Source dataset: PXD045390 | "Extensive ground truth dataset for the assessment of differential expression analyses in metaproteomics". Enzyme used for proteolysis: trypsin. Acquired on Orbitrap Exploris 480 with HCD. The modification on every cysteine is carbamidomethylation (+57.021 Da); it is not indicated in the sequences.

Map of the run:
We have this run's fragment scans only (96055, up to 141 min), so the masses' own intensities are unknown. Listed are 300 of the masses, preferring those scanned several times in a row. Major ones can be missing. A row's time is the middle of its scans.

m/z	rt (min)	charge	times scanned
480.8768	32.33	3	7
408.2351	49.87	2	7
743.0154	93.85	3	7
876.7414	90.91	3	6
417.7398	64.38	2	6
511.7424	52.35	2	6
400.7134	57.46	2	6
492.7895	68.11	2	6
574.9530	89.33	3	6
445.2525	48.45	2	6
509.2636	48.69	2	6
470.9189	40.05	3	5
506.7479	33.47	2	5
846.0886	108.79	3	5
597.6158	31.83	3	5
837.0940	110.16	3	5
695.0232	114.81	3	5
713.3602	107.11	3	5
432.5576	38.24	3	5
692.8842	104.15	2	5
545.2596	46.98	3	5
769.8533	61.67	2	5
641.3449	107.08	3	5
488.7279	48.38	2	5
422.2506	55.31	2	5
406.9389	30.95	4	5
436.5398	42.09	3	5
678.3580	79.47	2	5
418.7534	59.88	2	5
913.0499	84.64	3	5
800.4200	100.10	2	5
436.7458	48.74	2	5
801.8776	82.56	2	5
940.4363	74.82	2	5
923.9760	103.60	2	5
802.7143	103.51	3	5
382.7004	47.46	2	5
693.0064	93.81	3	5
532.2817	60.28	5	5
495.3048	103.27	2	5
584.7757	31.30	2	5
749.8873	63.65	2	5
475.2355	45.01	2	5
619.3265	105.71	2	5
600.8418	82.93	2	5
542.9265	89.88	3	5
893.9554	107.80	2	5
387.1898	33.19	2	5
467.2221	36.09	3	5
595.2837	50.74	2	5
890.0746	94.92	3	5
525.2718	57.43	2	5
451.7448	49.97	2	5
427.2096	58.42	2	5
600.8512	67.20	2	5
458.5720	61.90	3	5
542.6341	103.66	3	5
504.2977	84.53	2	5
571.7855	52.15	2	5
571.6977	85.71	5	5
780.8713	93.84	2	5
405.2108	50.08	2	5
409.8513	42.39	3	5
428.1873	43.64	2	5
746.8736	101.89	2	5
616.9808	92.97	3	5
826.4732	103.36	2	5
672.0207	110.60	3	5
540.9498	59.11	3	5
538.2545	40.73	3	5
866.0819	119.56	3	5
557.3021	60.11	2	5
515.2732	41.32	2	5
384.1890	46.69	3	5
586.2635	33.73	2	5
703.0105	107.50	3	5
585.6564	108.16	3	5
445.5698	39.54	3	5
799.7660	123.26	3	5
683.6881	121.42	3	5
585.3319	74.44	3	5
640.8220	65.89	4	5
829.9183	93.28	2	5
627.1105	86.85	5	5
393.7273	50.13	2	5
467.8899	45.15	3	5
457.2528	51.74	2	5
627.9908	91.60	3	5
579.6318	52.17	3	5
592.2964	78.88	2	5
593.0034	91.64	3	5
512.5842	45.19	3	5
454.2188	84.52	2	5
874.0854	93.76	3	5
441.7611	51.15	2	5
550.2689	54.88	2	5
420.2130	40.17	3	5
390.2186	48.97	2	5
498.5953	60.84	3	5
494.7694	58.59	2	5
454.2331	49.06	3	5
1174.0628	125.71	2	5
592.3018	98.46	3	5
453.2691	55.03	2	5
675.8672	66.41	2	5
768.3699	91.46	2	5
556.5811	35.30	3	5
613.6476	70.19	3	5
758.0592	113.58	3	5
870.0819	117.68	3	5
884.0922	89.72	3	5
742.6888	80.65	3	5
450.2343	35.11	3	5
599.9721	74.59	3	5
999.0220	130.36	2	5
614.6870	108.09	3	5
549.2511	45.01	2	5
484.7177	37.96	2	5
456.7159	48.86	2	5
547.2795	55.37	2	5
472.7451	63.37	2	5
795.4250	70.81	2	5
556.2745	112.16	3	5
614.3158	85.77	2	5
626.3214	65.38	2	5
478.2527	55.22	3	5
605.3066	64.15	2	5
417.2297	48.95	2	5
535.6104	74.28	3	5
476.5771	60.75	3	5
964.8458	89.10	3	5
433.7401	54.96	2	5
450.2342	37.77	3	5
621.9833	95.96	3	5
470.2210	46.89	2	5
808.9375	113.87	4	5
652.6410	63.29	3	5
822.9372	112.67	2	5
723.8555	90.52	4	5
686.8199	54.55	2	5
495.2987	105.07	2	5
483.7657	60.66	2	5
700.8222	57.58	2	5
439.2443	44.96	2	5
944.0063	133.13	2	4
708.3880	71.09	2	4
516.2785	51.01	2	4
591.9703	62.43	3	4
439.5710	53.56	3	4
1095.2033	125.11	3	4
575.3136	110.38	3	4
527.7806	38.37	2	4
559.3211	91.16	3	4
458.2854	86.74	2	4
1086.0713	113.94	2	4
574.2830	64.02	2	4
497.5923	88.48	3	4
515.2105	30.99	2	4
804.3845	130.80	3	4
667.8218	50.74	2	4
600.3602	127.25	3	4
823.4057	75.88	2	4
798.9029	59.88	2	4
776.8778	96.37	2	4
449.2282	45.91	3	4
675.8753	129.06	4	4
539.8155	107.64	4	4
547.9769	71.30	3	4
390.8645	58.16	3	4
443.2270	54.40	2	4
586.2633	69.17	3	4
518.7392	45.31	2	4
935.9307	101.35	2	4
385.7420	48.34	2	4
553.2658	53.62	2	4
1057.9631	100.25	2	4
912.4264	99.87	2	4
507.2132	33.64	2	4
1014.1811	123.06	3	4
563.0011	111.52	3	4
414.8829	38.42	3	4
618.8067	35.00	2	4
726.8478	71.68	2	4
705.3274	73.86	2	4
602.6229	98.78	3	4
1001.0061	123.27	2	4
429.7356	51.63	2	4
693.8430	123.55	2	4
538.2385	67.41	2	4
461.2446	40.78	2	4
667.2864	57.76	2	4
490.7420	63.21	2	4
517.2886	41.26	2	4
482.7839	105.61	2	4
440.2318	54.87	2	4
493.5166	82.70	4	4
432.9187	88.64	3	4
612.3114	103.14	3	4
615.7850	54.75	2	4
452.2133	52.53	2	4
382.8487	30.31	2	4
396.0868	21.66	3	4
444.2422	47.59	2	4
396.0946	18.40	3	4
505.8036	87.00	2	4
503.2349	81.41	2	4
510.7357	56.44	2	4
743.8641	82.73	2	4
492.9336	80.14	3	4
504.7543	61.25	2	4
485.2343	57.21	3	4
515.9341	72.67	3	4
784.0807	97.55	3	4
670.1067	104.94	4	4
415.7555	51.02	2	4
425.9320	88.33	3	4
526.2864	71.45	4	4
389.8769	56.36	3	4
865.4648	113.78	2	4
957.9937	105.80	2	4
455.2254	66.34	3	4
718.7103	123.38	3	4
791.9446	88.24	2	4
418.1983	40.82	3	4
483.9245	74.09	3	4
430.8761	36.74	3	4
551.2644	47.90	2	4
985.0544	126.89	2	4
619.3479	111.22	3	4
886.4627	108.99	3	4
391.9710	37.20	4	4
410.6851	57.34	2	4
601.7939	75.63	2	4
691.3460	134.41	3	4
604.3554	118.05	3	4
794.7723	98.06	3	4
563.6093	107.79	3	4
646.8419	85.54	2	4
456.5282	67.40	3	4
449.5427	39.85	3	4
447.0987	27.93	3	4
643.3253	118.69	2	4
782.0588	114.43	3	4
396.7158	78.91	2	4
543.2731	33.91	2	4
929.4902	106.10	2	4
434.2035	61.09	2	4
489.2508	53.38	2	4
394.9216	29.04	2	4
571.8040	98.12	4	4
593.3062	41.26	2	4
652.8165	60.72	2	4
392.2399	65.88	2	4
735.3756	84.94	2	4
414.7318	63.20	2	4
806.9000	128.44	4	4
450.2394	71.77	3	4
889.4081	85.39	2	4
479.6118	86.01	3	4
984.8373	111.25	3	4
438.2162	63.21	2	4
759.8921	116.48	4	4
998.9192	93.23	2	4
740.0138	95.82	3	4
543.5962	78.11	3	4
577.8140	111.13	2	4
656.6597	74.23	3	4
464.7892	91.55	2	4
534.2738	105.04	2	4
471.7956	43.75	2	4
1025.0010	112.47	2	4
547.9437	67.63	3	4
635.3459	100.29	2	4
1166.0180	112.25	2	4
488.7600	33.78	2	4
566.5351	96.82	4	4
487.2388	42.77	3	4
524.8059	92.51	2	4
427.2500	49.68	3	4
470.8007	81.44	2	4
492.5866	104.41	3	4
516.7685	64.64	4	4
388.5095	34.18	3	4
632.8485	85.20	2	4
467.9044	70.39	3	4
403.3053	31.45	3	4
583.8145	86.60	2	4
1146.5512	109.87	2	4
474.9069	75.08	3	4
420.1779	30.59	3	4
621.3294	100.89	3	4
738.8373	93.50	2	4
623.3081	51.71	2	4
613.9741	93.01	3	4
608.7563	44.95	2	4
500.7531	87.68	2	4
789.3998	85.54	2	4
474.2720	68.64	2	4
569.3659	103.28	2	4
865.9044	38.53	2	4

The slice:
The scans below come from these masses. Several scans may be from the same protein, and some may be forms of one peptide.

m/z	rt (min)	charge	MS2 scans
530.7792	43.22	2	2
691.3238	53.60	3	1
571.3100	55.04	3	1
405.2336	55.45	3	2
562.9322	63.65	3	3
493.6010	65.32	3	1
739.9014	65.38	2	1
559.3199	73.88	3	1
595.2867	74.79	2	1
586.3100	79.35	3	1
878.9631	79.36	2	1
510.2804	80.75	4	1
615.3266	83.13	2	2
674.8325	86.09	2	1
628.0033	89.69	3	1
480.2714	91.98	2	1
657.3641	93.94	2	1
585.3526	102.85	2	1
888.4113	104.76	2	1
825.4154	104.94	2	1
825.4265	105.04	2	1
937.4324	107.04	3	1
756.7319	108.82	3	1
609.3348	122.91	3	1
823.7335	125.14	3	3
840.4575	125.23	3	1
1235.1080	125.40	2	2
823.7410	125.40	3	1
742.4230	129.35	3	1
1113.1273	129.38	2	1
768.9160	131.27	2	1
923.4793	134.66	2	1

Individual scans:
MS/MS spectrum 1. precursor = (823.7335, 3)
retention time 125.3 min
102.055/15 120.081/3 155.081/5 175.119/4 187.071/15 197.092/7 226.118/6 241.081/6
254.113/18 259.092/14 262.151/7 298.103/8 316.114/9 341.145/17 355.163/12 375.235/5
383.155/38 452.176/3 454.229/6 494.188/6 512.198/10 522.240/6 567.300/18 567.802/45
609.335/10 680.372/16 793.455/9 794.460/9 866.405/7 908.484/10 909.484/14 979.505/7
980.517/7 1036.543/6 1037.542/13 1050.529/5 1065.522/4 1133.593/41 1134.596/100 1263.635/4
Putative IDs:
1) GAPLGPDDGTIAPWAALACLPYDK | tentative, 60%
Source protein: Glycoamylase-like domain-containing protein (RL4581, Q1MAH4, Rhizobium johnstonii), if the peptide is right
Fragment matches: 226.118 [b3]; 866.405 [y7]; 979.505 [y8]; 1050.529 [y9]; 1065.522 [b12]

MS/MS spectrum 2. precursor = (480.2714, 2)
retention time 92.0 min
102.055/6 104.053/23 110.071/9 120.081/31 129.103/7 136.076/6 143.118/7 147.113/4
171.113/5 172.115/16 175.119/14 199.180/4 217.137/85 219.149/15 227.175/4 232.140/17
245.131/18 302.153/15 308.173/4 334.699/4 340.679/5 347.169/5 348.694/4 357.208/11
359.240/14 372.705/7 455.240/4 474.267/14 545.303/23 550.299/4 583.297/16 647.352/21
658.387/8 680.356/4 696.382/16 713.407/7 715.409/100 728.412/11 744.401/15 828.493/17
Putative IDs:
1) MLGLADLAR | firm, 99%
Source protein: GFO/IDH/MocA family oxidoreductase (pRL120024, Q1M579, Rhizobium johnstonii)
Fragment matches: 104.053 [immonium M]; 175.119 [y1]; 217.137 [a2]; 245.131 [b2]; 302.153 [b3]; 359.240 [y3]; 474.267 [y4]; 545.303 [y5]; 658.387 [y6]; 715.409 [y7]; 828.493 [y8]
Apparently also in the isolation window: GLHFQIPPFAQGK, 3+, precursor 480.60. Ions: 147.113 [y1]; 171.113 [b2]; 308.173 [b3]; 455.240 [b4]; 550.299 [y5]; 583.297 [b5]; 647.352 [y6]; 696.382 [b6]; 744.401 [y7]

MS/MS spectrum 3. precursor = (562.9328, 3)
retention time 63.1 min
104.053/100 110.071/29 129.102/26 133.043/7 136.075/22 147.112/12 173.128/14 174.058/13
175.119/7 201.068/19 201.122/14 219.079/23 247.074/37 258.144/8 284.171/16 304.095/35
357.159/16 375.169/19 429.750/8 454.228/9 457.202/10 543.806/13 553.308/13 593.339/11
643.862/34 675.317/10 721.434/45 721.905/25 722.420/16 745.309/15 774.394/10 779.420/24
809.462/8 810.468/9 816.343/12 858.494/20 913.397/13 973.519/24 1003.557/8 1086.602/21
Putative IDs:
1) LHNFYVPAGGDEPDR | good, 90%
Source protein: Exodeoxyribonuclease III (xthA, Q1MAJ3, Rhizobium johnstonii)
Fragment matches: 110.071 [immonium H]; 136.075 [immonium Y]; 175.119 [y1]; 457.202 [y9^2]; 675.317 [b5]; 745.309 [y7]; 774.394 [b6]; 816.343 [y8]; 913.397 [y9]

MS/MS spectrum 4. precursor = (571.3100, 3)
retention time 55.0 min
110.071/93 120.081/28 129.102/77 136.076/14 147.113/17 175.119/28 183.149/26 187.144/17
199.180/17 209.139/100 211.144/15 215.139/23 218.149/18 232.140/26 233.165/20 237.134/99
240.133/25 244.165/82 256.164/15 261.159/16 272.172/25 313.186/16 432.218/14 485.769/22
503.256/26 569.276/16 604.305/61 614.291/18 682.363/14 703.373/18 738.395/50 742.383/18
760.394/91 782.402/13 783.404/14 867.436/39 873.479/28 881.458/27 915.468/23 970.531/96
Putative IDs:
1) HVFTEKPLGVTAAEGR | firm, 99%
Source protein: GFO/IDH/MocA family oxidoreductase (pRL120024, Q1M579, Rhizobium johnstonii)
Fragment matches: 110.071 [immonium H]; 120.081 [immonium F]; 175.119 [y1]; 183.149 [internal PL-CO]; 209.139 [a2]; 211.144 [internal PL]; 232.140 [y2]; 237.134 [b2]; 432.218 [y4]; 485.769 [y10^2]; 503.256 [y5]; 604.305 [y6]; 614.291 [b5]; 703.373 [y7]; 738.395 [y14^2]; 742.383 [b6]; 760.394 [y8]; 873.479 [y9]; 970.531 [y10]

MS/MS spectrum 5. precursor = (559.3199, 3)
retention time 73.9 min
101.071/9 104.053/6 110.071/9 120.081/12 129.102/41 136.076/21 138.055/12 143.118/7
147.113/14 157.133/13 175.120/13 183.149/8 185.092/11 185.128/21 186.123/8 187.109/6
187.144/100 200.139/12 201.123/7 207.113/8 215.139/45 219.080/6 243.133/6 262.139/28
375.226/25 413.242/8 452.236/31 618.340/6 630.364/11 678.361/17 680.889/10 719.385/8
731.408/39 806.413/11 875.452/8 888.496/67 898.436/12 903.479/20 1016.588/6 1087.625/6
Putative IDs:
1) TLTTTAAKPISAIMTR | firm, 99%
Source protein: Probable 2nd permease component of glycerol ABC transporter (pRL90078, Q1M8N8, Rhizobium johnstonii)
Fragment matches: 104.053 [immonium M]; 157.133 [internal AI-CO]; 175.120 [y1]; 185.128 [internal AI]; 187.144 [a2]; 200.139 [internal AK]; 201.123 [internal IS]; 215.139 [b2]; 630.364 [y12^2]; 678.361 [y6]; 680.889 [y13^2]; 731.408 [y14^2]; 888.496 [y8]; 1016.588 [y9]; 1087.625 [y10]

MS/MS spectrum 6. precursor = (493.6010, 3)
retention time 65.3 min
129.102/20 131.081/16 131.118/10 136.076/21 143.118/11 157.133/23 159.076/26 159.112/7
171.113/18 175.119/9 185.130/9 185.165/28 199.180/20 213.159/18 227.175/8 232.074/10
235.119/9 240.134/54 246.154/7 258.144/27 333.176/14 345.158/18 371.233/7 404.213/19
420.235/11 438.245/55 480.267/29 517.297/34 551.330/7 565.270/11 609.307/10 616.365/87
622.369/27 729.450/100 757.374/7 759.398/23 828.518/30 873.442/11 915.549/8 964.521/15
Putative IDs: unknown
Seems to contain ions of: ASVIVLAGEK, 2+, precursor 493.80. Ions: 159.076 [b2]; 258.144 [b3]; 333.176 [y3]; 404.213 [y4]; 517.297 [y5]; 616.365 [y6]; 729.450 [y7]; 828.518 [y8]; 915.549 [y9]

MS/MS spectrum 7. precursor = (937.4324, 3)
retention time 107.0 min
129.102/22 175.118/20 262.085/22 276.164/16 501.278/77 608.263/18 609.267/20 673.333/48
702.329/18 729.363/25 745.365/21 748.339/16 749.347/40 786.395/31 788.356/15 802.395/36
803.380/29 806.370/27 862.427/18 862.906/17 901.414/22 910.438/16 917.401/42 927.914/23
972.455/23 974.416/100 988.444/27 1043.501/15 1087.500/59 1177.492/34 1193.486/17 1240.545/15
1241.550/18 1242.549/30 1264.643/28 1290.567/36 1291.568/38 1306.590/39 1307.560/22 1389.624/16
Putative IDs: no confident match

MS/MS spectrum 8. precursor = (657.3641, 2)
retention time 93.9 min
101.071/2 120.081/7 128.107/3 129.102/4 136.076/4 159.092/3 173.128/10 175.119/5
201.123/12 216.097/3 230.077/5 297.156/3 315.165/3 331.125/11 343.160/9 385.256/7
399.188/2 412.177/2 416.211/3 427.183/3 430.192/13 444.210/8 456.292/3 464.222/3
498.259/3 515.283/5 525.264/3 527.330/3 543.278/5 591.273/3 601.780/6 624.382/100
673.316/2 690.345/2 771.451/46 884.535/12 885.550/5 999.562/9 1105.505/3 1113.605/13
Putative IDs:
1) VTNDLFPAAPLR | firm, 99%
Source protein: Exodeoxyribonuclease III (xthA, Q1MAJ3, Rhizobium johnstonii)
Fragment matches: 120.081 [immonium F]; 173.128 [a2]; 175.119 [y1]; 201.123 [b2]; 216.097 [internal TN]; 230.077 [internal ND]; 297.156 [b3-H2O]; 315.165 [b3]; 331.125 [internal TND]; 343.160 [internal NDL]; 385.256 [y3]; 430.192 [b4]; 444.210 [internal TNDL]; 456.292 [y4]; 515.283 [a5]; 525.264 [b5-H2O]; 527.330 [y5]; 543.278 [b5]; 624.382 [y6]; 673.316 [b6-NH3]; 690.345 [b6]; 771.451 [y7]; 884.535 [y8]; 999.562 [y9]; 1113.605 [y10]

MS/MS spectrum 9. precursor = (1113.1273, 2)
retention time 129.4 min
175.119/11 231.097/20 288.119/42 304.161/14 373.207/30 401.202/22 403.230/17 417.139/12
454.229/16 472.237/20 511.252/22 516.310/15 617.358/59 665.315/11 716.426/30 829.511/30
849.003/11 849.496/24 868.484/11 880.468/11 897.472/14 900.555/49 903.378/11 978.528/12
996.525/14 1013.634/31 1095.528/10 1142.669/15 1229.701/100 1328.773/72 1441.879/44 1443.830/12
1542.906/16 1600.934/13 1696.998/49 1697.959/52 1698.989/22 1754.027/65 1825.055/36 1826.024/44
Putative IDs:
1) TEGIAGPGTLVSELALVTLVER | firm, 99%
Source protein: cNMP-binding protein (RL4560, Q1MAJ4, Rhizobium johnstonii)
Fragment matches: 175.119 [y1]; 231.097 [b2]; 288.119 [b3]; 304.161 [y2]; 373.207 [a4]; 401.202 [b4]; 403.230 [y3]; 454.229 [b5-H2O]; 472.237 [b5]; 511.252 [b6-H2O]; 516.310 [y4]; 617.358 [y5]; 665.315 [b8-H2O]; 716.426 [y6]; 829.511 [y7]; 849.003 [y16^2]; 897.472 [b10]; 900.555 [y8]; 978.528 [b11-H2O]; 996.525 [b11]; 1013.634 [y9]; 1142.669 [y10]; 1229.701 [y11]; 1328.773 [y12]; 1441.879 [y13]; 1542.906 [y14]; 1696.998 [y16]; 1754.027 [y17]; 1825.055 [y18]

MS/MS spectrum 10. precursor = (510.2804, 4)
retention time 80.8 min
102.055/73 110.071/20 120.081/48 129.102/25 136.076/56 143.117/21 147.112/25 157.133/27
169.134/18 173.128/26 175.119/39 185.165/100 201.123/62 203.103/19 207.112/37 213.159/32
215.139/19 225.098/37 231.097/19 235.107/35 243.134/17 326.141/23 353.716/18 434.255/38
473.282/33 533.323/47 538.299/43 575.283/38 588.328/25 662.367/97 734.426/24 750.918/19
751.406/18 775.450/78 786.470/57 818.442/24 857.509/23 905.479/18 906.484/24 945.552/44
Putative IDs:
1) IVSHTPVETEGLLEVMKR | firm, 99%
Source protein: Exodeoxyribonuclease III (xthA, Q1MAJ3, Rhizobium johnstonii)
Fragment matches: 102.055 [immonium E]; 110.071 [immonium H]; 175.119 [y1]; 185.165 [a2]; 203.103 [internal ET-CO]; 213.159 [b2]; 215.139 [internal LE-CO]; 225.098 [internal SH]; 231.097 [internal ET]; 243.134 [internal LE]; 434.255 [y3]; 473.282 [y8^2]; 533.323 [y4]; 538.299 [b5]; 588.328 [y10^2]; 662.367 [y5]; 734.426 [b7]; 775.450 [y6]; 945.552 [y8]

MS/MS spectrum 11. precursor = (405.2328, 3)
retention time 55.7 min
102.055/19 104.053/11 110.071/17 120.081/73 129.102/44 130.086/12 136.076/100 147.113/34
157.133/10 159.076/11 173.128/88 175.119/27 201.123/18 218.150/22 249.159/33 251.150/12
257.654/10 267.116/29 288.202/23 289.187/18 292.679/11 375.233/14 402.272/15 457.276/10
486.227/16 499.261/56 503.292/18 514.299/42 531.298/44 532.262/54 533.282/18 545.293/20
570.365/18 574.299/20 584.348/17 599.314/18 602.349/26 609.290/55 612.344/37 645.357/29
Putative IDs:
1) IRDNLAELAAK | tentative, 45%
2) IRDNIAELAAK | tentative, 45%
Source protein: cNMP-binding protein (RL4560, Q1MAJ4, Rhizobium johnstonii)
Fragment matches, taking the likeliest candidate: 102.055 [immonium E]; 129.102 [y1-H2O]; 130.086 [y1-NH3]; 147.113 [y1]; 201.123 [y2-NH3]; 218.150 [y2]; 289.187 [y3]; 402.272 [y4]; 499.261 [b4]; 584.348 [a5]; 602.349 [y6]; 612.344 [b5]

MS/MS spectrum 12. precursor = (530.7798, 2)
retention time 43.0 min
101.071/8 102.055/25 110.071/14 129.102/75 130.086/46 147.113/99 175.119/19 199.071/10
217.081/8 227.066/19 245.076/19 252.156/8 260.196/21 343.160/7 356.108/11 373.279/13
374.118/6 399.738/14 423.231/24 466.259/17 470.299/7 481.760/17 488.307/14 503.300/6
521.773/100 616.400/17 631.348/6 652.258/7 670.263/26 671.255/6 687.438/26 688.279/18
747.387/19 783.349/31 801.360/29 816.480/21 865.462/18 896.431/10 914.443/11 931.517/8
Putative IDs:
1) EDEARSLLK | good, 90%
Source protein: a variant or close relative of GFO/IDH/MocA family oxidoreductase (pRL120024, Q1M579, Rhizobium johnstonii)
Fragment matches: 102.055 [a1]; 129.102 [y1-H2O]; 130.086 [y1-NH3]; 147.113 [y1]; 217.081 [a2]; 227.066 [b2-H2O]; 245.076 [b2]; 260.196 [y2]; 356.108 [b3-H2O]; 373.279 [y3]; 374.118 [b3]; 399.738 [y7-H2O^2]; 466.259 [y8^2]; 521.773 [p-H2O^2]; 616.400 [y5]; 670.263 [b6-H2O]; 671.255 [b6-NH3]; 687.438 [y6]; 688.279 [b6]; 783.349 [b7-H2O]; 801.360 [b7]; 816.480 [y7]; 896.431 [b8-H2O]; 914.443 [b8]; 931.517 [y8]

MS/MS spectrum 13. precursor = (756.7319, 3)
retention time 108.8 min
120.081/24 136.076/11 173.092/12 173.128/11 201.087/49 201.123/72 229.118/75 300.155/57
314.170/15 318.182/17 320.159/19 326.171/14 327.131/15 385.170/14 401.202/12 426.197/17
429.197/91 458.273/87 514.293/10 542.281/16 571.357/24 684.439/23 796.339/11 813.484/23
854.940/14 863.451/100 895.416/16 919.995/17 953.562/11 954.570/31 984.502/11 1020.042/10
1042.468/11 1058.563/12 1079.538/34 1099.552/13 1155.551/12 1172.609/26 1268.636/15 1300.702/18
Putative IDs: unknown
Seems to contain ions of: DLAEIPDNVKNNMEIIPVSR, 3+, precursor 756.40. Ions: 229.118 [b2]; 300.155 [b3]; 429.197 [b4]; 458.273 [y4]; 542.281 [b5]; 571.357 [y5]; 684.439 [y6]; 813.484 [y7]; 1058.563 [y9]; 1172.609 [y10]; 1300.702 [y11]

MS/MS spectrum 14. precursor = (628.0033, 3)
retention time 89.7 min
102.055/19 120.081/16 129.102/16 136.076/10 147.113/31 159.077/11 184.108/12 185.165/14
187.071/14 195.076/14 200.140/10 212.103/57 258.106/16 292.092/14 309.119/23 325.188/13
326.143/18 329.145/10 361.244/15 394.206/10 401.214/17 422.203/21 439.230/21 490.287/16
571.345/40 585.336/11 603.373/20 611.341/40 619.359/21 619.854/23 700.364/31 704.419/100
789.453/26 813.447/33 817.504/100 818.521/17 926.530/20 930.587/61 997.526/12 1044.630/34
Putative IDs:
1) IVSHTPVETEGLLEVMK | tentative, 60%
Source protein: Exodeoxyribonuclease III (xthA, Q1MAJ3, Rhizobium johnstonii), if the peptide is right
Fragment matches: 102.055 [immonium E]; 129.102 [y1-H2O]; 147.113 [y1]; 185.165 [a2]; 619.359 [y5]; 789.453 [y7]
Apparently also in the isolation window: NPNLITLETIK, 2+, precursor 628.37. Ions: 212.103 [b2]; 326.143 [b3]; 361.244 [y3]; 439.230 [b4]; 490.287 [y4]; 603.373 [y5]; 704.419 [y6]; 817.504 [y7]; 930.587 [y8]; 1044.630 [y9]

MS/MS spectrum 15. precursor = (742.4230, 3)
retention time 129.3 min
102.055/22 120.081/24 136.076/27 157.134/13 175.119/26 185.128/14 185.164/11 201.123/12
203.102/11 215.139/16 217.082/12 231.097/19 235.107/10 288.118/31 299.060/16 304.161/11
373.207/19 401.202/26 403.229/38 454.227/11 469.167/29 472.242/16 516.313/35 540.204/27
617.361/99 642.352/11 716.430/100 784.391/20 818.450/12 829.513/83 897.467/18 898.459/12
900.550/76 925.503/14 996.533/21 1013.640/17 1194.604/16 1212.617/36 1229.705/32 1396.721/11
The same neutral mass as scan 9, at another charge and at about the same time. The peaks in common include scan 9's y3, y4, y5, y6, y7, y8, y9 and y11.
Putative IDs:
1) TEGIAGPGTLVSELALVTLVER | good, 90%
Source protein: cNMP-binding protein (RL4560, Q1MAJ4, Rhizobium johnstonii)
Fragment matches: 102.055 [immonium E]; 157.134 [internal IA-CO]; 175.119 [y1]; 185.128 [internal IA]; 201.123 [internal VT]; 203.102 [a2]; 215.139 [internal TL]; 217.082 [internal SE]; 231.097 [b2]; 288.118 [b3]; 304.161 [y2]; 373.207 [a4]; 401.202 [b4]; 403.229 [y3]; 454.227 [b5-H2O]; 472.242 [b5]; 516.313 [y4]; 617.361 [y5]; 716.430 [y6]; 829.513 [y7]; 897.467 [b10]; 900.550 [y8]; 996.533 [b11]; 1013.640 [y9]; 1194.604 [b13-H2O]; 1212.617 [b13]; 1229.705 [y11]; 1396.721 [b15]

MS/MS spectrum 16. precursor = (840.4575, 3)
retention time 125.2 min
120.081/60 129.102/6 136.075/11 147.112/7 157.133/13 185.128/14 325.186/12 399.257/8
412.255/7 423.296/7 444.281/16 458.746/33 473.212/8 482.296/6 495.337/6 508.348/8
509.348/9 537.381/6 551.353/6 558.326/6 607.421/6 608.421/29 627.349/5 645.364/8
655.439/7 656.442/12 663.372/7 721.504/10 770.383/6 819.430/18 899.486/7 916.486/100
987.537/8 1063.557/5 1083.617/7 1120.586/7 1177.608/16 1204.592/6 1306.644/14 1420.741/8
Putative IDs:
1) ALLTTYPNLLLEGGFPGGFNPTVK | firm, 99%
Source protein: Glycoamylase-like domain-containing protein (RL4581, Q1MAH4, Rhizobium johnstonii)
Fragment matches: 120.081 [immonium F]; 129.102 [y1-H2O]; 136.075 [immonium Y]; 147.112 [y1]; 157.133 [a2]; 185.128 [b2]; 325.186 [internal PNL]; 399.257 [b4]; 444.281 [y4]; 458.746 [y9^2]; 473.212 [internal PGGFN]; 482.296 [b5-H2O]; 551.353 [internal PNLLL]; 558.326 [y5]; 645.364 [b6-H2O]; 663.372 [b6]; 819.430 [y8]; 916.486 [y9]; 987.537 [b9]; 1063.557 [y10]; 1083.617 [b10-NH3]; 1120.586 [y11]; 1177.608 [y12]; 1306.644 [y13]

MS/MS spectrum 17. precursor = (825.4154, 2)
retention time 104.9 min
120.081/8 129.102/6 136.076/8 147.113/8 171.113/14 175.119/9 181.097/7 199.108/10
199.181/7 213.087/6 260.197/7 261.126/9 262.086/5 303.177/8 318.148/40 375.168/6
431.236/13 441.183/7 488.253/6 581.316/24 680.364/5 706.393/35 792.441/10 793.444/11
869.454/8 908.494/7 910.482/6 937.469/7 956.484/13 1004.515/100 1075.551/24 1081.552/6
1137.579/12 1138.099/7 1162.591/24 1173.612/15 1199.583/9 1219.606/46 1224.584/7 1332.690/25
Putative IDs:
1) GLM[+15.9949]LGSAPDTFLGAAGR | firm, 99%
Source protein: GFO/IDH/MocA family oxidoreductase (pRL120024, Q1M579, Rhizobium johnstonii)
Fragment matches: 120.081 [immonium F]; 171.113 [b2]; 175.119 [y1]; 213.087 [internal PD]; 261.126 [internal LM[+15.9949]]; 303.177 [y3]; 318.148 [b3]; 431.236 [b4]; 488.253 [b5]; 792.441 [y8]; 1004.515 [y10]; 1075.551 [y11]; 1162.591 [y12]; 1219.606 [b12]; 1332.690 [y14]

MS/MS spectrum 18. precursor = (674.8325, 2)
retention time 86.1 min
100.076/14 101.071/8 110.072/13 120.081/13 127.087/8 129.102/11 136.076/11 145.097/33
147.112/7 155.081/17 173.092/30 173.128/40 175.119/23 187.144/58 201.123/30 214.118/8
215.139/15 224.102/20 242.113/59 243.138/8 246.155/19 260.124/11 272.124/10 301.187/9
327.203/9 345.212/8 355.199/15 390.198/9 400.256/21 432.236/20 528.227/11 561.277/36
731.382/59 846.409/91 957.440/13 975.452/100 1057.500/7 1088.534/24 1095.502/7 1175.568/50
Putative IDs: no confident match
Seems to contain ions of: ATSLEDGIEWAR, 2+, precursor 674.33. Ions: 173.092 [b2]; 175.119 [y1]; 246.155 [y2]; 260.124 [b3]; 432.236 [y3]; 561.277 [y4]; 731.382 [y6]; 846.409 [y7]; 975.452 [y8]; 1088.534 [y9]; 1175.568 [y10]

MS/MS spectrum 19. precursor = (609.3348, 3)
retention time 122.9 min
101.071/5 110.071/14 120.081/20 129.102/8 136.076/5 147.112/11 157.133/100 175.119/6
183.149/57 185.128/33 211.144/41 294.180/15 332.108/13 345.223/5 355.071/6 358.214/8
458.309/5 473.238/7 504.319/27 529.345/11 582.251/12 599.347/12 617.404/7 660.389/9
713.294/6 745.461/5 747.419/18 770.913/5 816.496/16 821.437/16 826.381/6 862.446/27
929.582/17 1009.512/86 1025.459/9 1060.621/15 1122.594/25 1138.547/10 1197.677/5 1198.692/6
Putative IDs:
1) ALTDDIHMLAQLPLFK | firm, 99%
Source protein: cNMP-binding protein (RL4560, Q1MAJ4, Rhizobium johnstonii)
Fragment matches: 101.071 [immonium Q]; 110.071 [immonium H]; 120.081 [immonium F]; 129.102 [y1-H2O]; 147.112 [y1]; 157.133 [a2]; 183.149 [internal LP-CO]; 185.128 [b2]; 211.144 [internal LP]; 294.180 [y2]; 332.108 [internal TDD]; 358.214 [internal PLF]; 504.319 [y4]; 599.347 [y10^2]; 617.404 [y5]; 745.461 [y6]; 770.913 [y13^2]; 816.496 [y7]; 821.437 [y14^2]; 929.582 [y8]; 1060.621 [y9]; 1197.677 [y10]

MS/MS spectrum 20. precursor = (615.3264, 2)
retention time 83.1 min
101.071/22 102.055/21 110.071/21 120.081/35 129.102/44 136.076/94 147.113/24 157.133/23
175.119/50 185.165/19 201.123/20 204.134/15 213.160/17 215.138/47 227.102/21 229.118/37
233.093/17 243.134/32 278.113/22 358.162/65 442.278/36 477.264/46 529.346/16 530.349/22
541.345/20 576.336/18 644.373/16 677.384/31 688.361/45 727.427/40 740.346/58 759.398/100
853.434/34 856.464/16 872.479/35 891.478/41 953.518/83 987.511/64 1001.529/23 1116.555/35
Putative IDs:
1) IDEIAGEVLDR | fair, 80%
2) IEDIDAALVDR | speculative, 5%
Source protein: Nucleoside triphosphate hydrolase (RL0492, Q1MM17, Rhizobium johnstonii), if the peptide is right
Fragment matches, taking the likeliest candidate: 102.055 [immonium E]; 175.119 [y1]; 201.123 [a2]; 229.118 [b2]; 358.162 [b3]; 688.361 [y6]; 759.398 [y7]; 872.479 [y8]; 1001.529 [y9]; 1116.555 [y10]
Apparently also in the isolation window: AGHFAAGQLVDVTGTTIGK, 3+, precursor 614.99. Ions: 147.113 [y1]; 204.134 [y2]; 576.336 [y6]; 677.384 [y7]; 740.346 [b8]; 853.434 [b9]; 891.478 [y9]

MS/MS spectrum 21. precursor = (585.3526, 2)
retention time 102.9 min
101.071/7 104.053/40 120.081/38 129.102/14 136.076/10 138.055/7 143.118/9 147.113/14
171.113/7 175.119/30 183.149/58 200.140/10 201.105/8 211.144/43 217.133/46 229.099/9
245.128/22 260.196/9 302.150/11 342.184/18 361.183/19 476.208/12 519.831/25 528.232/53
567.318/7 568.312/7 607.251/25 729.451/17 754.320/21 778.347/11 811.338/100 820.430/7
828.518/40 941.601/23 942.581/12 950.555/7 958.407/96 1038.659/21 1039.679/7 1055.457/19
Putative IDs:
1) MPIVEQLVLK | firm, 99%
Source protein: Exodeoxyribonuclease III (xthA, Q1MAJ3, Rhizobium johnstonii)
Fragment matches: 101.071 [immonium Q]; 104.053 [immonium M]; 129.102 [y1-H2O]; 147.113 [y1]; 201.105 [a2]; 229.099 [b2]; 260.196 [y2]; 342.184 [b3]; 519.831 [y9^2]; 729.451 [y6]; 828.518 [y7]; 941.601 [y8]; 1038.659 [y9]
Apparently also in the isolation window: LPFGFMDADR, 2+, precursor 584.77. Ions: 175.119 [y1]; 211.144 [b2]; 361.183 [y3]; 476.208 [y4]; 607.251 [y5]; 754.320 [y6]; 811.338 [y7]; 958.407 [y8]; 1055.457 [y9]

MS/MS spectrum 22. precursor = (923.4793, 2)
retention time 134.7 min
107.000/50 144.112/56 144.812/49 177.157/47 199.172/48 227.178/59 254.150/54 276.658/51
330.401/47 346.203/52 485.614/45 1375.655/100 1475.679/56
Putative IDs: no reliable match

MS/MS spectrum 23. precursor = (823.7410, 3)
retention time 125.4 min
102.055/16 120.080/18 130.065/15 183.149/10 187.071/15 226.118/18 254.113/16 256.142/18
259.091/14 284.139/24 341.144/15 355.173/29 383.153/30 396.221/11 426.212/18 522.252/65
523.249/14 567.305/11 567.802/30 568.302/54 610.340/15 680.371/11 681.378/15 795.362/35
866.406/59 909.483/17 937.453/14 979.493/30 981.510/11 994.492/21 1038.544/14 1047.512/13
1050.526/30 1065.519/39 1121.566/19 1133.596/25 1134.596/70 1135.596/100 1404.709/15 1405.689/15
Putative IDs:
1) GAPLGPDDGTIAPWAALACLPYDK | good, 90%
Source protein: Glycoamylase-like domain-containing protein (RL4581, Q1MAH4, Rhizobium johnstonii)
Fragment matches: 226.118 [b3]; 355.173 [internal APW]; 396.221 [b5]; 426.212 [internal APWA]; 522.252 [y4]; 795.362 [y6]; 866.406 [y7]; 979.493 [y8]; 994.492 [b11]; 1047.512 [b12-H2O]; 1050.526 [y9]; 1065.519 [b12]; 1121.566 [y10]; 1404.709 [y12]

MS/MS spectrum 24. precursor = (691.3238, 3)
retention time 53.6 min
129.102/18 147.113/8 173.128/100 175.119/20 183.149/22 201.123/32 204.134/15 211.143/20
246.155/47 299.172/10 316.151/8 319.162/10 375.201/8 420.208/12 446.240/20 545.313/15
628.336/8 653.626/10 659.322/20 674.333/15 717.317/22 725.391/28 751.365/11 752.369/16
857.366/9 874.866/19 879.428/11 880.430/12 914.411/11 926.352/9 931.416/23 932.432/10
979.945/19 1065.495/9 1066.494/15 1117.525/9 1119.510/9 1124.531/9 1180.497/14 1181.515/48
Putative IDs:
1) IPLAEDHRQDYCGVGDAR | good, 90%
Source protein: Exodeoxyribonuclease III (xthA, Q1MAJ3, Rhizobium johnstonii)
Fragment matches: 175.119 [y1]; 183.149 [a2]; 211.143 [b2]; 246.155 [y2]; 653.626 [y17^3]; 717.317 [y12^2]; 874.866 [y15^2]; 931.416 [y16^2]; 979.945 [y17^2]
Apparently also in the isolation window: SIDGEQAM[+15.9949]LTDGK, 2+, precursor 690.82. Ions: 147.113 [y1]; 201.123 [b2]; 204.134 [y2]; 316.151 [b3]; 319.162 [y3]; 420.208 [y4]; 751.365 [y7]

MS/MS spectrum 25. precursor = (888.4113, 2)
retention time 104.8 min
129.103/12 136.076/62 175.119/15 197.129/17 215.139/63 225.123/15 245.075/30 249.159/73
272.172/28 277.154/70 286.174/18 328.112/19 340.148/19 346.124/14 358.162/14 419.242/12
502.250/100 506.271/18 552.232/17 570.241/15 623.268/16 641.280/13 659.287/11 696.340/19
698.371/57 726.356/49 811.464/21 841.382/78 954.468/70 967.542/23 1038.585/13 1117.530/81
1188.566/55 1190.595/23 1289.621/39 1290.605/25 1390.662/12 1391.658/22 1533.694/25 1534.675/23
Putative IDs:
1) EIDETAYIDGYSFPR | firm, 99%
Source protein: Probable 2nd permease component of glycerol ABC transporter (pRL90078, Q1M8N8, Rhizobium johnstonii)
Fragment matches: 136.076 [immonium Y]; 175.119 [y1]; 215.139 [a2]; 225.123 [b2-H2O]; 245.075 [internal DE]; 272.172 [y2]; 328.112 [internal DET-H2O]; 340.148 [b3-H2O]; 346.124 [internal DET]; 358.162 [b3]; 419.242 [y3]; 506.271 [y4]; 570.241 [b5-H2O]; 641.280 [b6-H2O]; 659.287 [b6]; 726.356 [y6]; 841.382 [y7]; 954.468 [y8]; 1117.530 [y9]; 1188.566 [y10]; 1289.621 [y11]; 1533.694 [y13]
Apparently also in the isolation window: YLVTDDDRVIM[+15.9949]ASEAGVLPVPEEK, 3+, precursor 888.11. Ions: 277.154 [b2]; 502.250 [y4]; 698.371 [y6]; 967.542 [y9]; 1038.585 [y10]

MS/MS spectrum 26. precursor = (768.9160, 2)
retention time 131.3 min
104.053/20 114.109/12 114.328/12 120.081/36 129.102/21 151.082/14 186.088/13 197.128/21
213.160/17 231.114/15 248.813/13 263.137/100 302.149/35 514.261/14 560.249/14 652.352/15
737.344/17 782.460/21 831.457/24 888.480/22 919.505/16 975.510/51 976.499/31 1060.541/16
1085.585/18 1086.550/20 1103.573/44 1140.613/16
Putative IDs: no confident match

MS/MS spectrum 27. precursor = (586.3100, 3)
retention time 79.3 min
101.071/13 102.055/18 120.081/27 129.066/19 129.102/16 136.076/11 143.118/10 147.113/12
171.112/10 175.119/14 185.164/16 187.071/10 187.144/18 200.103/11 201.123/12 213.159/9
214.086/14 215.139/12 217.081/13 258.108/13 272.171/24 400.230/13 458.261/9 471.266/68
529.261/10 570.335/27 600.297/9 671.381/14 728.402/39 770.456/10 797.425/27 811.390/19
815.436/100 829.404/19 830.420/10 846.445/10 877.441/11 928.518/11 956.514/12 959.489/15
Putative IDs:
1) AGETGLAQTISGTVAQPR | fair, 65%
2) AGETGIAQTISGTVAQPR | speculative, 35%
Source protein: GFO/IDH/MocA family oxidoreductase (pRL120024, Q1M579, Rhizobium johnstonii)
Fragment matches, taking the likeliest candidate: 101.071 [a2]; 102.055 [immonium E]; 129.066 [b2]; 143.118 [internal GL-CO]; 171.112 [internal GL]; 175.119 [y1]; 187.071 [internal GE]; 187.144 [internal TI-CO]; 200.103 [internal AQ]; 201.123 [internal IS]; 215.139 [internal TI]; 258.108 [b3]; 272.171 [y2]; 400.230 [y3]; 471.266 [y4]; 529.261 [b6]; 570.335 [y5]; 600.297 [b7]; 671.381 [y6]; 728.402 [y7]; 797.425 [y8-H2O]; 811.390 [b9-H2O]; 815.436 [y8]; 829.404 [b9]; 928.518 [y9]

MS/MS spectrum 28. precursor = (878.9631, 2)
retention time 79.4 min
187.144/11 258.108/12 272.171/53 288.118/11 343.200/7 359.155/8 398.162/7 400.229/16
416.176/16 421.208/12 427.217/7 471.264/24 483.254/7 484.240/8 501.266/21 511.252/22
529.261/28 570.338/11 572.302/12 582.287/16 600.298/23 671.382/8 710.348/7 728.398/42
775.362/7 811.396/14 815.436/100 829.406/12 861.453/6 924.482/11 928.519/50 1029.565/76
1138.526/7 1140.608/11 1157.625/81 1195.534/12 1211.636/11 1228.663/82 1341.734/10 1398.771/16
Putative IDs:
1) AGETGLAQTISGTVAQPR | fair, 65%
2) AGETGIAQTISGTVAQPR | speculative, 35%
Source protein: GFO/IDH/MocA family oxidoreductase (pRL120024, Q1M579, Rhizobium johnstonii)
Fragment matches, taking the likeliest candidate: 258.108 [b3]; 272.171 [y2]; 288.118 [internal GET]; 343.200 [internal QTI]; 359.155 [b4]; 398.162 [b5-H2O]; 400.229 [y3]; 416.176 [b5]; 471.264 [y4]; 501.266 [a6]; 511.252 [b6-H2O]; 529.261 [b6]; 570.338 [y5]; 572.302 [a7]; 582.287 [b7-H2O]; 600.298 [b7]; 671.382 [y6]; 710.348 [b8-H2O]; 728.398 [y7]; 811.396 [b9-H2O]; 815.436 [y8]; 829.406 [b9]; 924.482 [b10-H2O]; 928.519 [y9]; 1029.565 [y10]; 1140.608 [y11-NH3]; 1157.625 [y11]; 1211.636 [y12-NH3]; 1228.663 [y12]; 1341.734 [y13]; 1398.771 [y14]

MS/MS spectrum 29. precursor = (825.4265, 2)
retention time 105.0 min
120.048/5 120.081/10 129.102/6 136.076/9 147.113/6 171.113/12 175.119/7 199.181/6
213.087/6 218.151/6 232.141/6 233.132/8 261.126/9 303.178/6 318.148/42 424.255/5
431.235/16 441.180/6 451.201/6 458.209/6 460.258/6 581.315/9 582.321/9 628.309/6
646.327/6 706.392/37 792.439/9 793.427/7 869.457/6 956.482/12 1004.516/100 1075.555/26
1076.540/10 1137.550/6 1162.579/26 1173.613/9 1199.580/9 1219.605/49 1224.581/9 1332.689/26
Same precursor as scan 17 and at about the same time. The peaks in common include scan 17's b12, y1, y3, y8, y10, y11, y12 and y14.
Putative IDs:
1) GLM[+15.9949]LGSAPDTFLGAAGR | good, 90%
Source protein: GFO/IDH/MocA family oxidoreductase (pRL120024, Q1M579, Rhizobium johnstonii)
Fragment matches: 120.081 [immonium F]; 171.113 [b2]; 175.119 [y1]; 213.087 [internal PD]; 232.141 [y2]; 233.132 [internal LM[+15.9949]-CO]; 261.126 [internal LM[+15.9949]]; 303.178 [y3]; 318.148 [b3]; 424.255 [b5-CH4SO]; 431.235 [b4]; 628.309 [b7-H2O]; 646.327 [b7]; 792.439 [y8]; 793.427 [p-CH4SO^2]; 1004.516 [y10]; 1075.555 [y11]; 1162.579 [y12]; 1219.605 [b12]; 1332.689 [y14]

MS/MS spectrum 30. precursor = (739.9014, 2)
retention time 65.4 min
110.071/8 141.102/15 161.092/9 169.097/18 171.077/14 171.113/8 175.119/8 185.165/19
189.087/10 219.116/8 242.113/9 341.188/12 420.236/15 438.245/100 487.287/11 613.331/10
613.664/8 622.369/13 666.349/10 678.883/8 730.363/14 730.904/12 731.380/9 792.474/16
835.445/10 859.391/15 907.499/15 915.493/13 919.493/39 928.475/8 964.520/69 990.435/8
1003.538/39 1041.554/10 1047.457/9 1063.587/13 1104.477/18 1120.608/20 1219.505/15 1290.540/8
Putative IDs:
1) KSTTPGDFVGTIAGK | tentative, 40%
2) VREFGVM[+15.9949]RALGAR at M+1 | speculative, 15%
Source protein: Cilia-and flagella-associated protein 96 (CHLRE_03g146127v5, A8J2Y0, Chlamydomonas reinhardtii), if the peptide is right
Fragment matches, taking the likeliest candidate: 730.904 [p-H2O^2]; 731.380 [p-NH3^2]; 792.474 [y8]; 907.499 [y9]; 964.520 [y10]
Apparently also in the isolation window: TSADGGMETSYGFR, 2+, precursor 739.81. Ions: 175.119 [y1]; 189.087 [b2]; 859.391 [y7]; 990.435 [y8]; 1047.457 [y9]; 1104.477 [y10]; 1219.505 [y11]; 1290.540 [y12]

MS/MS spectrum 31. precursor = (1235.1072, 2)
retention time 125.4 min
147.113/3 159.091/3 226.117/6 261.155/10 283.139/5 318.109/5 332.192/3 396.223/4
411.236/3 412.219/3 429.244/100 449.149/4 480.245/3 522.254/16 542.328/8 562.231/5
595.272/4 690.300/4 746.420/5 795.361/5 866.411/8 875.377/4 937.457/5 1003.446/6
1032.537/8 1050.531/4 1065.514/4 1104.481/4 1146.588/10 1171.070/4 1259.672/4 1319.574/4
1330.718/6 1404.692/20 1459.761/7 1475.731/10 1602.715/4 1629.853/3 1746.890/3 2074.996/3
Same neutral mass as scan 23, at another charge and at about the same time. Shared peaks include that scan's b3, b5, b12, y4, y6, y7, y9 and y12.
Putative IDs:
1) GAPLGPDDGTIAPWAALACLPYDK | good, 90%
Source protein: Glycoamylase-like domain-containing protein (RL4581, Q1MAH4, Rhizobium johnstonii)
Fragment matches: 147.113 [y1]; 159.091 [immonium W]; 226.117 [b3]; 396.223 [b5]; 480.245 [internal PLGPD]; 522.254 [y4]; 595.272 [internal PLGPDD]; 795.361 [y6]; 866.411 [y7]; 1032.537 [y9-H2O]; 1050.531 [y9]; 1065.514 [b12]; 1171.070 [y22^2]; 1404.692 [y12]; 1475.731 [y13]; 1746.890 [y16]
Apparently also in the isolation window: AMDMIQGQQTSGATSIAQWAAVEALNGTQGFIPANK, 3+, precursor 1235.94. Ions: 261.155 [y2]; 318.109 [b3]; 332.192 [y3]; 429.244 [y4]; 449.149 [b4]; 542.328 [y5]; 562.231 [b5]; 746.420 [y7]; 875.377 [b8]; 1104.481 [b10]; 1146.588 [y11]; 1259.672 [y12]; 1319.574 [b13]; 1629.853 [y16]

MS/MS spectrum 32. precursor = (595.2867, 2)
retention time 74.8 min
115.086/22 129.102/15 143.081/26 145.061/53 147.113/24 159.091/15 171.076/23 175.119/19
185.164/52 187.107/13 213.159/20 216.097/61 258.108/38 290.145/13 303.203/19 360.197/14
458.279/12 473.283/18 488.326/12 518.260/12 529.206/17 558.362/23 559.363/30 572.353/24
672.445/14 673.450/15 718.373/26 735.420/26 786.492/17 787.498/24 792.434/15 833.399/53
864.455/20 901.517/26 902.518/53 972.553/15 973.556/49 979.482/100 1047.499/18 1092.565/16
Putative IDs:
1) AADVDSLIDDR | firm, 99%
Source protein: GFO/IDH/MocA family oxidoreductase (pRL120024, Q1M579, Rhizobium johnstonii)
Fragment matches: 115.086 [a2]; 143.081 [b2]; 175.119 [y1]; 258.108 [b3]; 290.145 [y2]; 518.260 [y4]; 718.373 [y6]; 833.399 [y7]; 1047.499 [y9]

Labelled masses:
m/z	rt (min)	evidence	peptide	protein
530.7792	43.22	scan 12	EDEARSLLK	a variant or close relative of GFO/IDH/MocA family oxidoreductase (Q1M579)
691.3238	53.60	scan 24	IPLAEDHRQDYCGVGDAR	xthA
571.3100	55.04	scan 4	HVFTEKPLGVTAAEGR	GFO/IDH/MocA family oxidoreductase (Q1M579)
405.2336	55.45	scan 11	IRDNLAELAAK (I or L uncertain)	cNMP-binding protein (Q1MAJ4)
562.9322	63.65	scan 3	LHNFYVPAGGDEPDR	xthA
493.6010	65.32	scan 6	unlabelled	-
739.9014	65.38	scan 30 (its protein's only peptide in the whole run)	KSTTPGDFVGTIAGK (only a guess)	Cilia-and flagella-associated protein 96 (A8J2Y0), if the peptide is right (rests on one peptide)
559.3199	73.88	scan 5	TLTTTAAKPISAIMTR	Probable 2nd permease component of glycerol ABC transporter (Q1M8N8)
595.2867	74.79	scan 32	AADVDSLIDDR	GFO/IDH/MocA family oxidoreductase (Q1M579)
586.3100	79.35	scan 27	AGETGLAQTISGTVAQPR (I or L uncertain)	GFO/IDH/MocA family oxidoreductase (Q1M579)
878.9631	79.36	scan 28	AGETGLAQTISGTVAQPR (I or L uncertain)	GFO/IDH/MocA family oxidoreductase (Q1M579)
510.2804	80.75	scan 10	IVSHTPVETEGLLEVMKR	xthA
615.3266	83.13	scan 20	IDEIAGEVLDR (uncertain)	Nucleoside triphosphate hydrolase (Q1MM17), if the peptide is right
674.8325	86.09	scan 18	unlabelled	-
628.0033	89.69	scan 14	IVSHTPVETEGLLEVMK (uncertain)	xthA, if the peptide is right
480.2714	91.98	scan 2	MLGLADLAR	GFO/IDH/MocA family oxidoreductase (Q1M579)
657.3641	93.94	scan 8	VTNDLFPAAPLR	xthA
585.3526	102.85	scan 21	MPIVEQLVLK	xthA
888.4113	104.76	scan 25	EIDETAYIDGYSFPR	Probable 2nd permease component of glycerol ABC transporter (Q1M8N8)
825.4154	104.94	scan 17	GLM[+15.9949]LGSAPDTFLGAAGR	GFO/IDH/MocA family oxidoreductase (Q1M579)
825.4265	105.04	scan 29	GLM[+15.9949]LGSAPDTFLGAAGR	GFO/IDH/MocA family oxidoreductase (Q1M579)
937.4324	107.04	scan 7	unlabelled	-
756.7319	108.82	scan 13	unlabelled	-
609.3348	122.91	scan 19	ALTDDIHMLAQLPLFK	cNMP-binding protein (Q1MAJ4)
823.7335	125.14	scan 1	GAPLGPDDGTIAPWAALACLPYDK (uncertain)	Glycoamylase-like domain-containing protein (Q1MAH4), if the peptide is right
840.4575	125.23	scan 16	ALLTTYPNLLLEGGFPGGFNPTVK	Glycoamylase-like domain-containing protein (Q1MAH4)
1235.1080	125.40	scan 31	GAPLGPDDGTIAPWAALACLPYDK	Glycoamylase-like domain-containing protein (Q1MAH4)
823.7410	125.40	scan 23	GAPLGPDDGTIAPWAALACLPYDK	Glycoamylase-like domain-containing protein (Q1MAH4)
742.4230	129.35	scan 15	TEGIAGPGTLVSELALVTLVER	cNMP-binding protein (Q1MAJ4)
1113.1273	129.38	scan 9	TEGIAGPGTLVSELALVTLVER	cNMP-binding protein (Q1MAJ4)
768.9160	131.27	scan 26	unlabelled	-
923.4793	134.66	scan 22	unlabelled	-

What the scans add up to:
- Scans 2, 4, 12, 17, 27, 28, 29 and 32: 6 peptides of GFO/IDH/MocA family oxidoreductase (pRL120024, Q1M579, Rhizobium johnstonii) or of its close relatives.
- Scans 3, 8, 10, 21 and 24: 5 peptides of Exodeoxyribonuclease III (xthA, Q1MAJ3, Rhizobium johnstonii). These scans cover residues 17-26, 39-50, 74-91, 106-120 and 173-190 of its 267 residues. Scan 14 may belong here too.
- Scans 5 and 25: 2 peptides of Probable 2nd permease component of glycerol ABC transporter (pRL90078, Q1M8N8, Rhizobium johnstonii). These scans cover residues 167-181 and 215-230 of its 273 residues.
- Scans 9, 11, 15 and 19: 3 peptides of cNMP-binding protein (RL4560, Q1MAJ4, Rhizobium johnstonii). These scans cover residues 2-17, 73-94 and 132-142 of its 151 residues.
- Scans 16, 23 and 31: 2 peptides of Glycoamylase-like domain-containing protein (RL4581, Q1MAH4, Rhizobium johnstonii). These scans cover residues 320-343 and 352-375 of its 444 residues. Scan 1 may belong here too.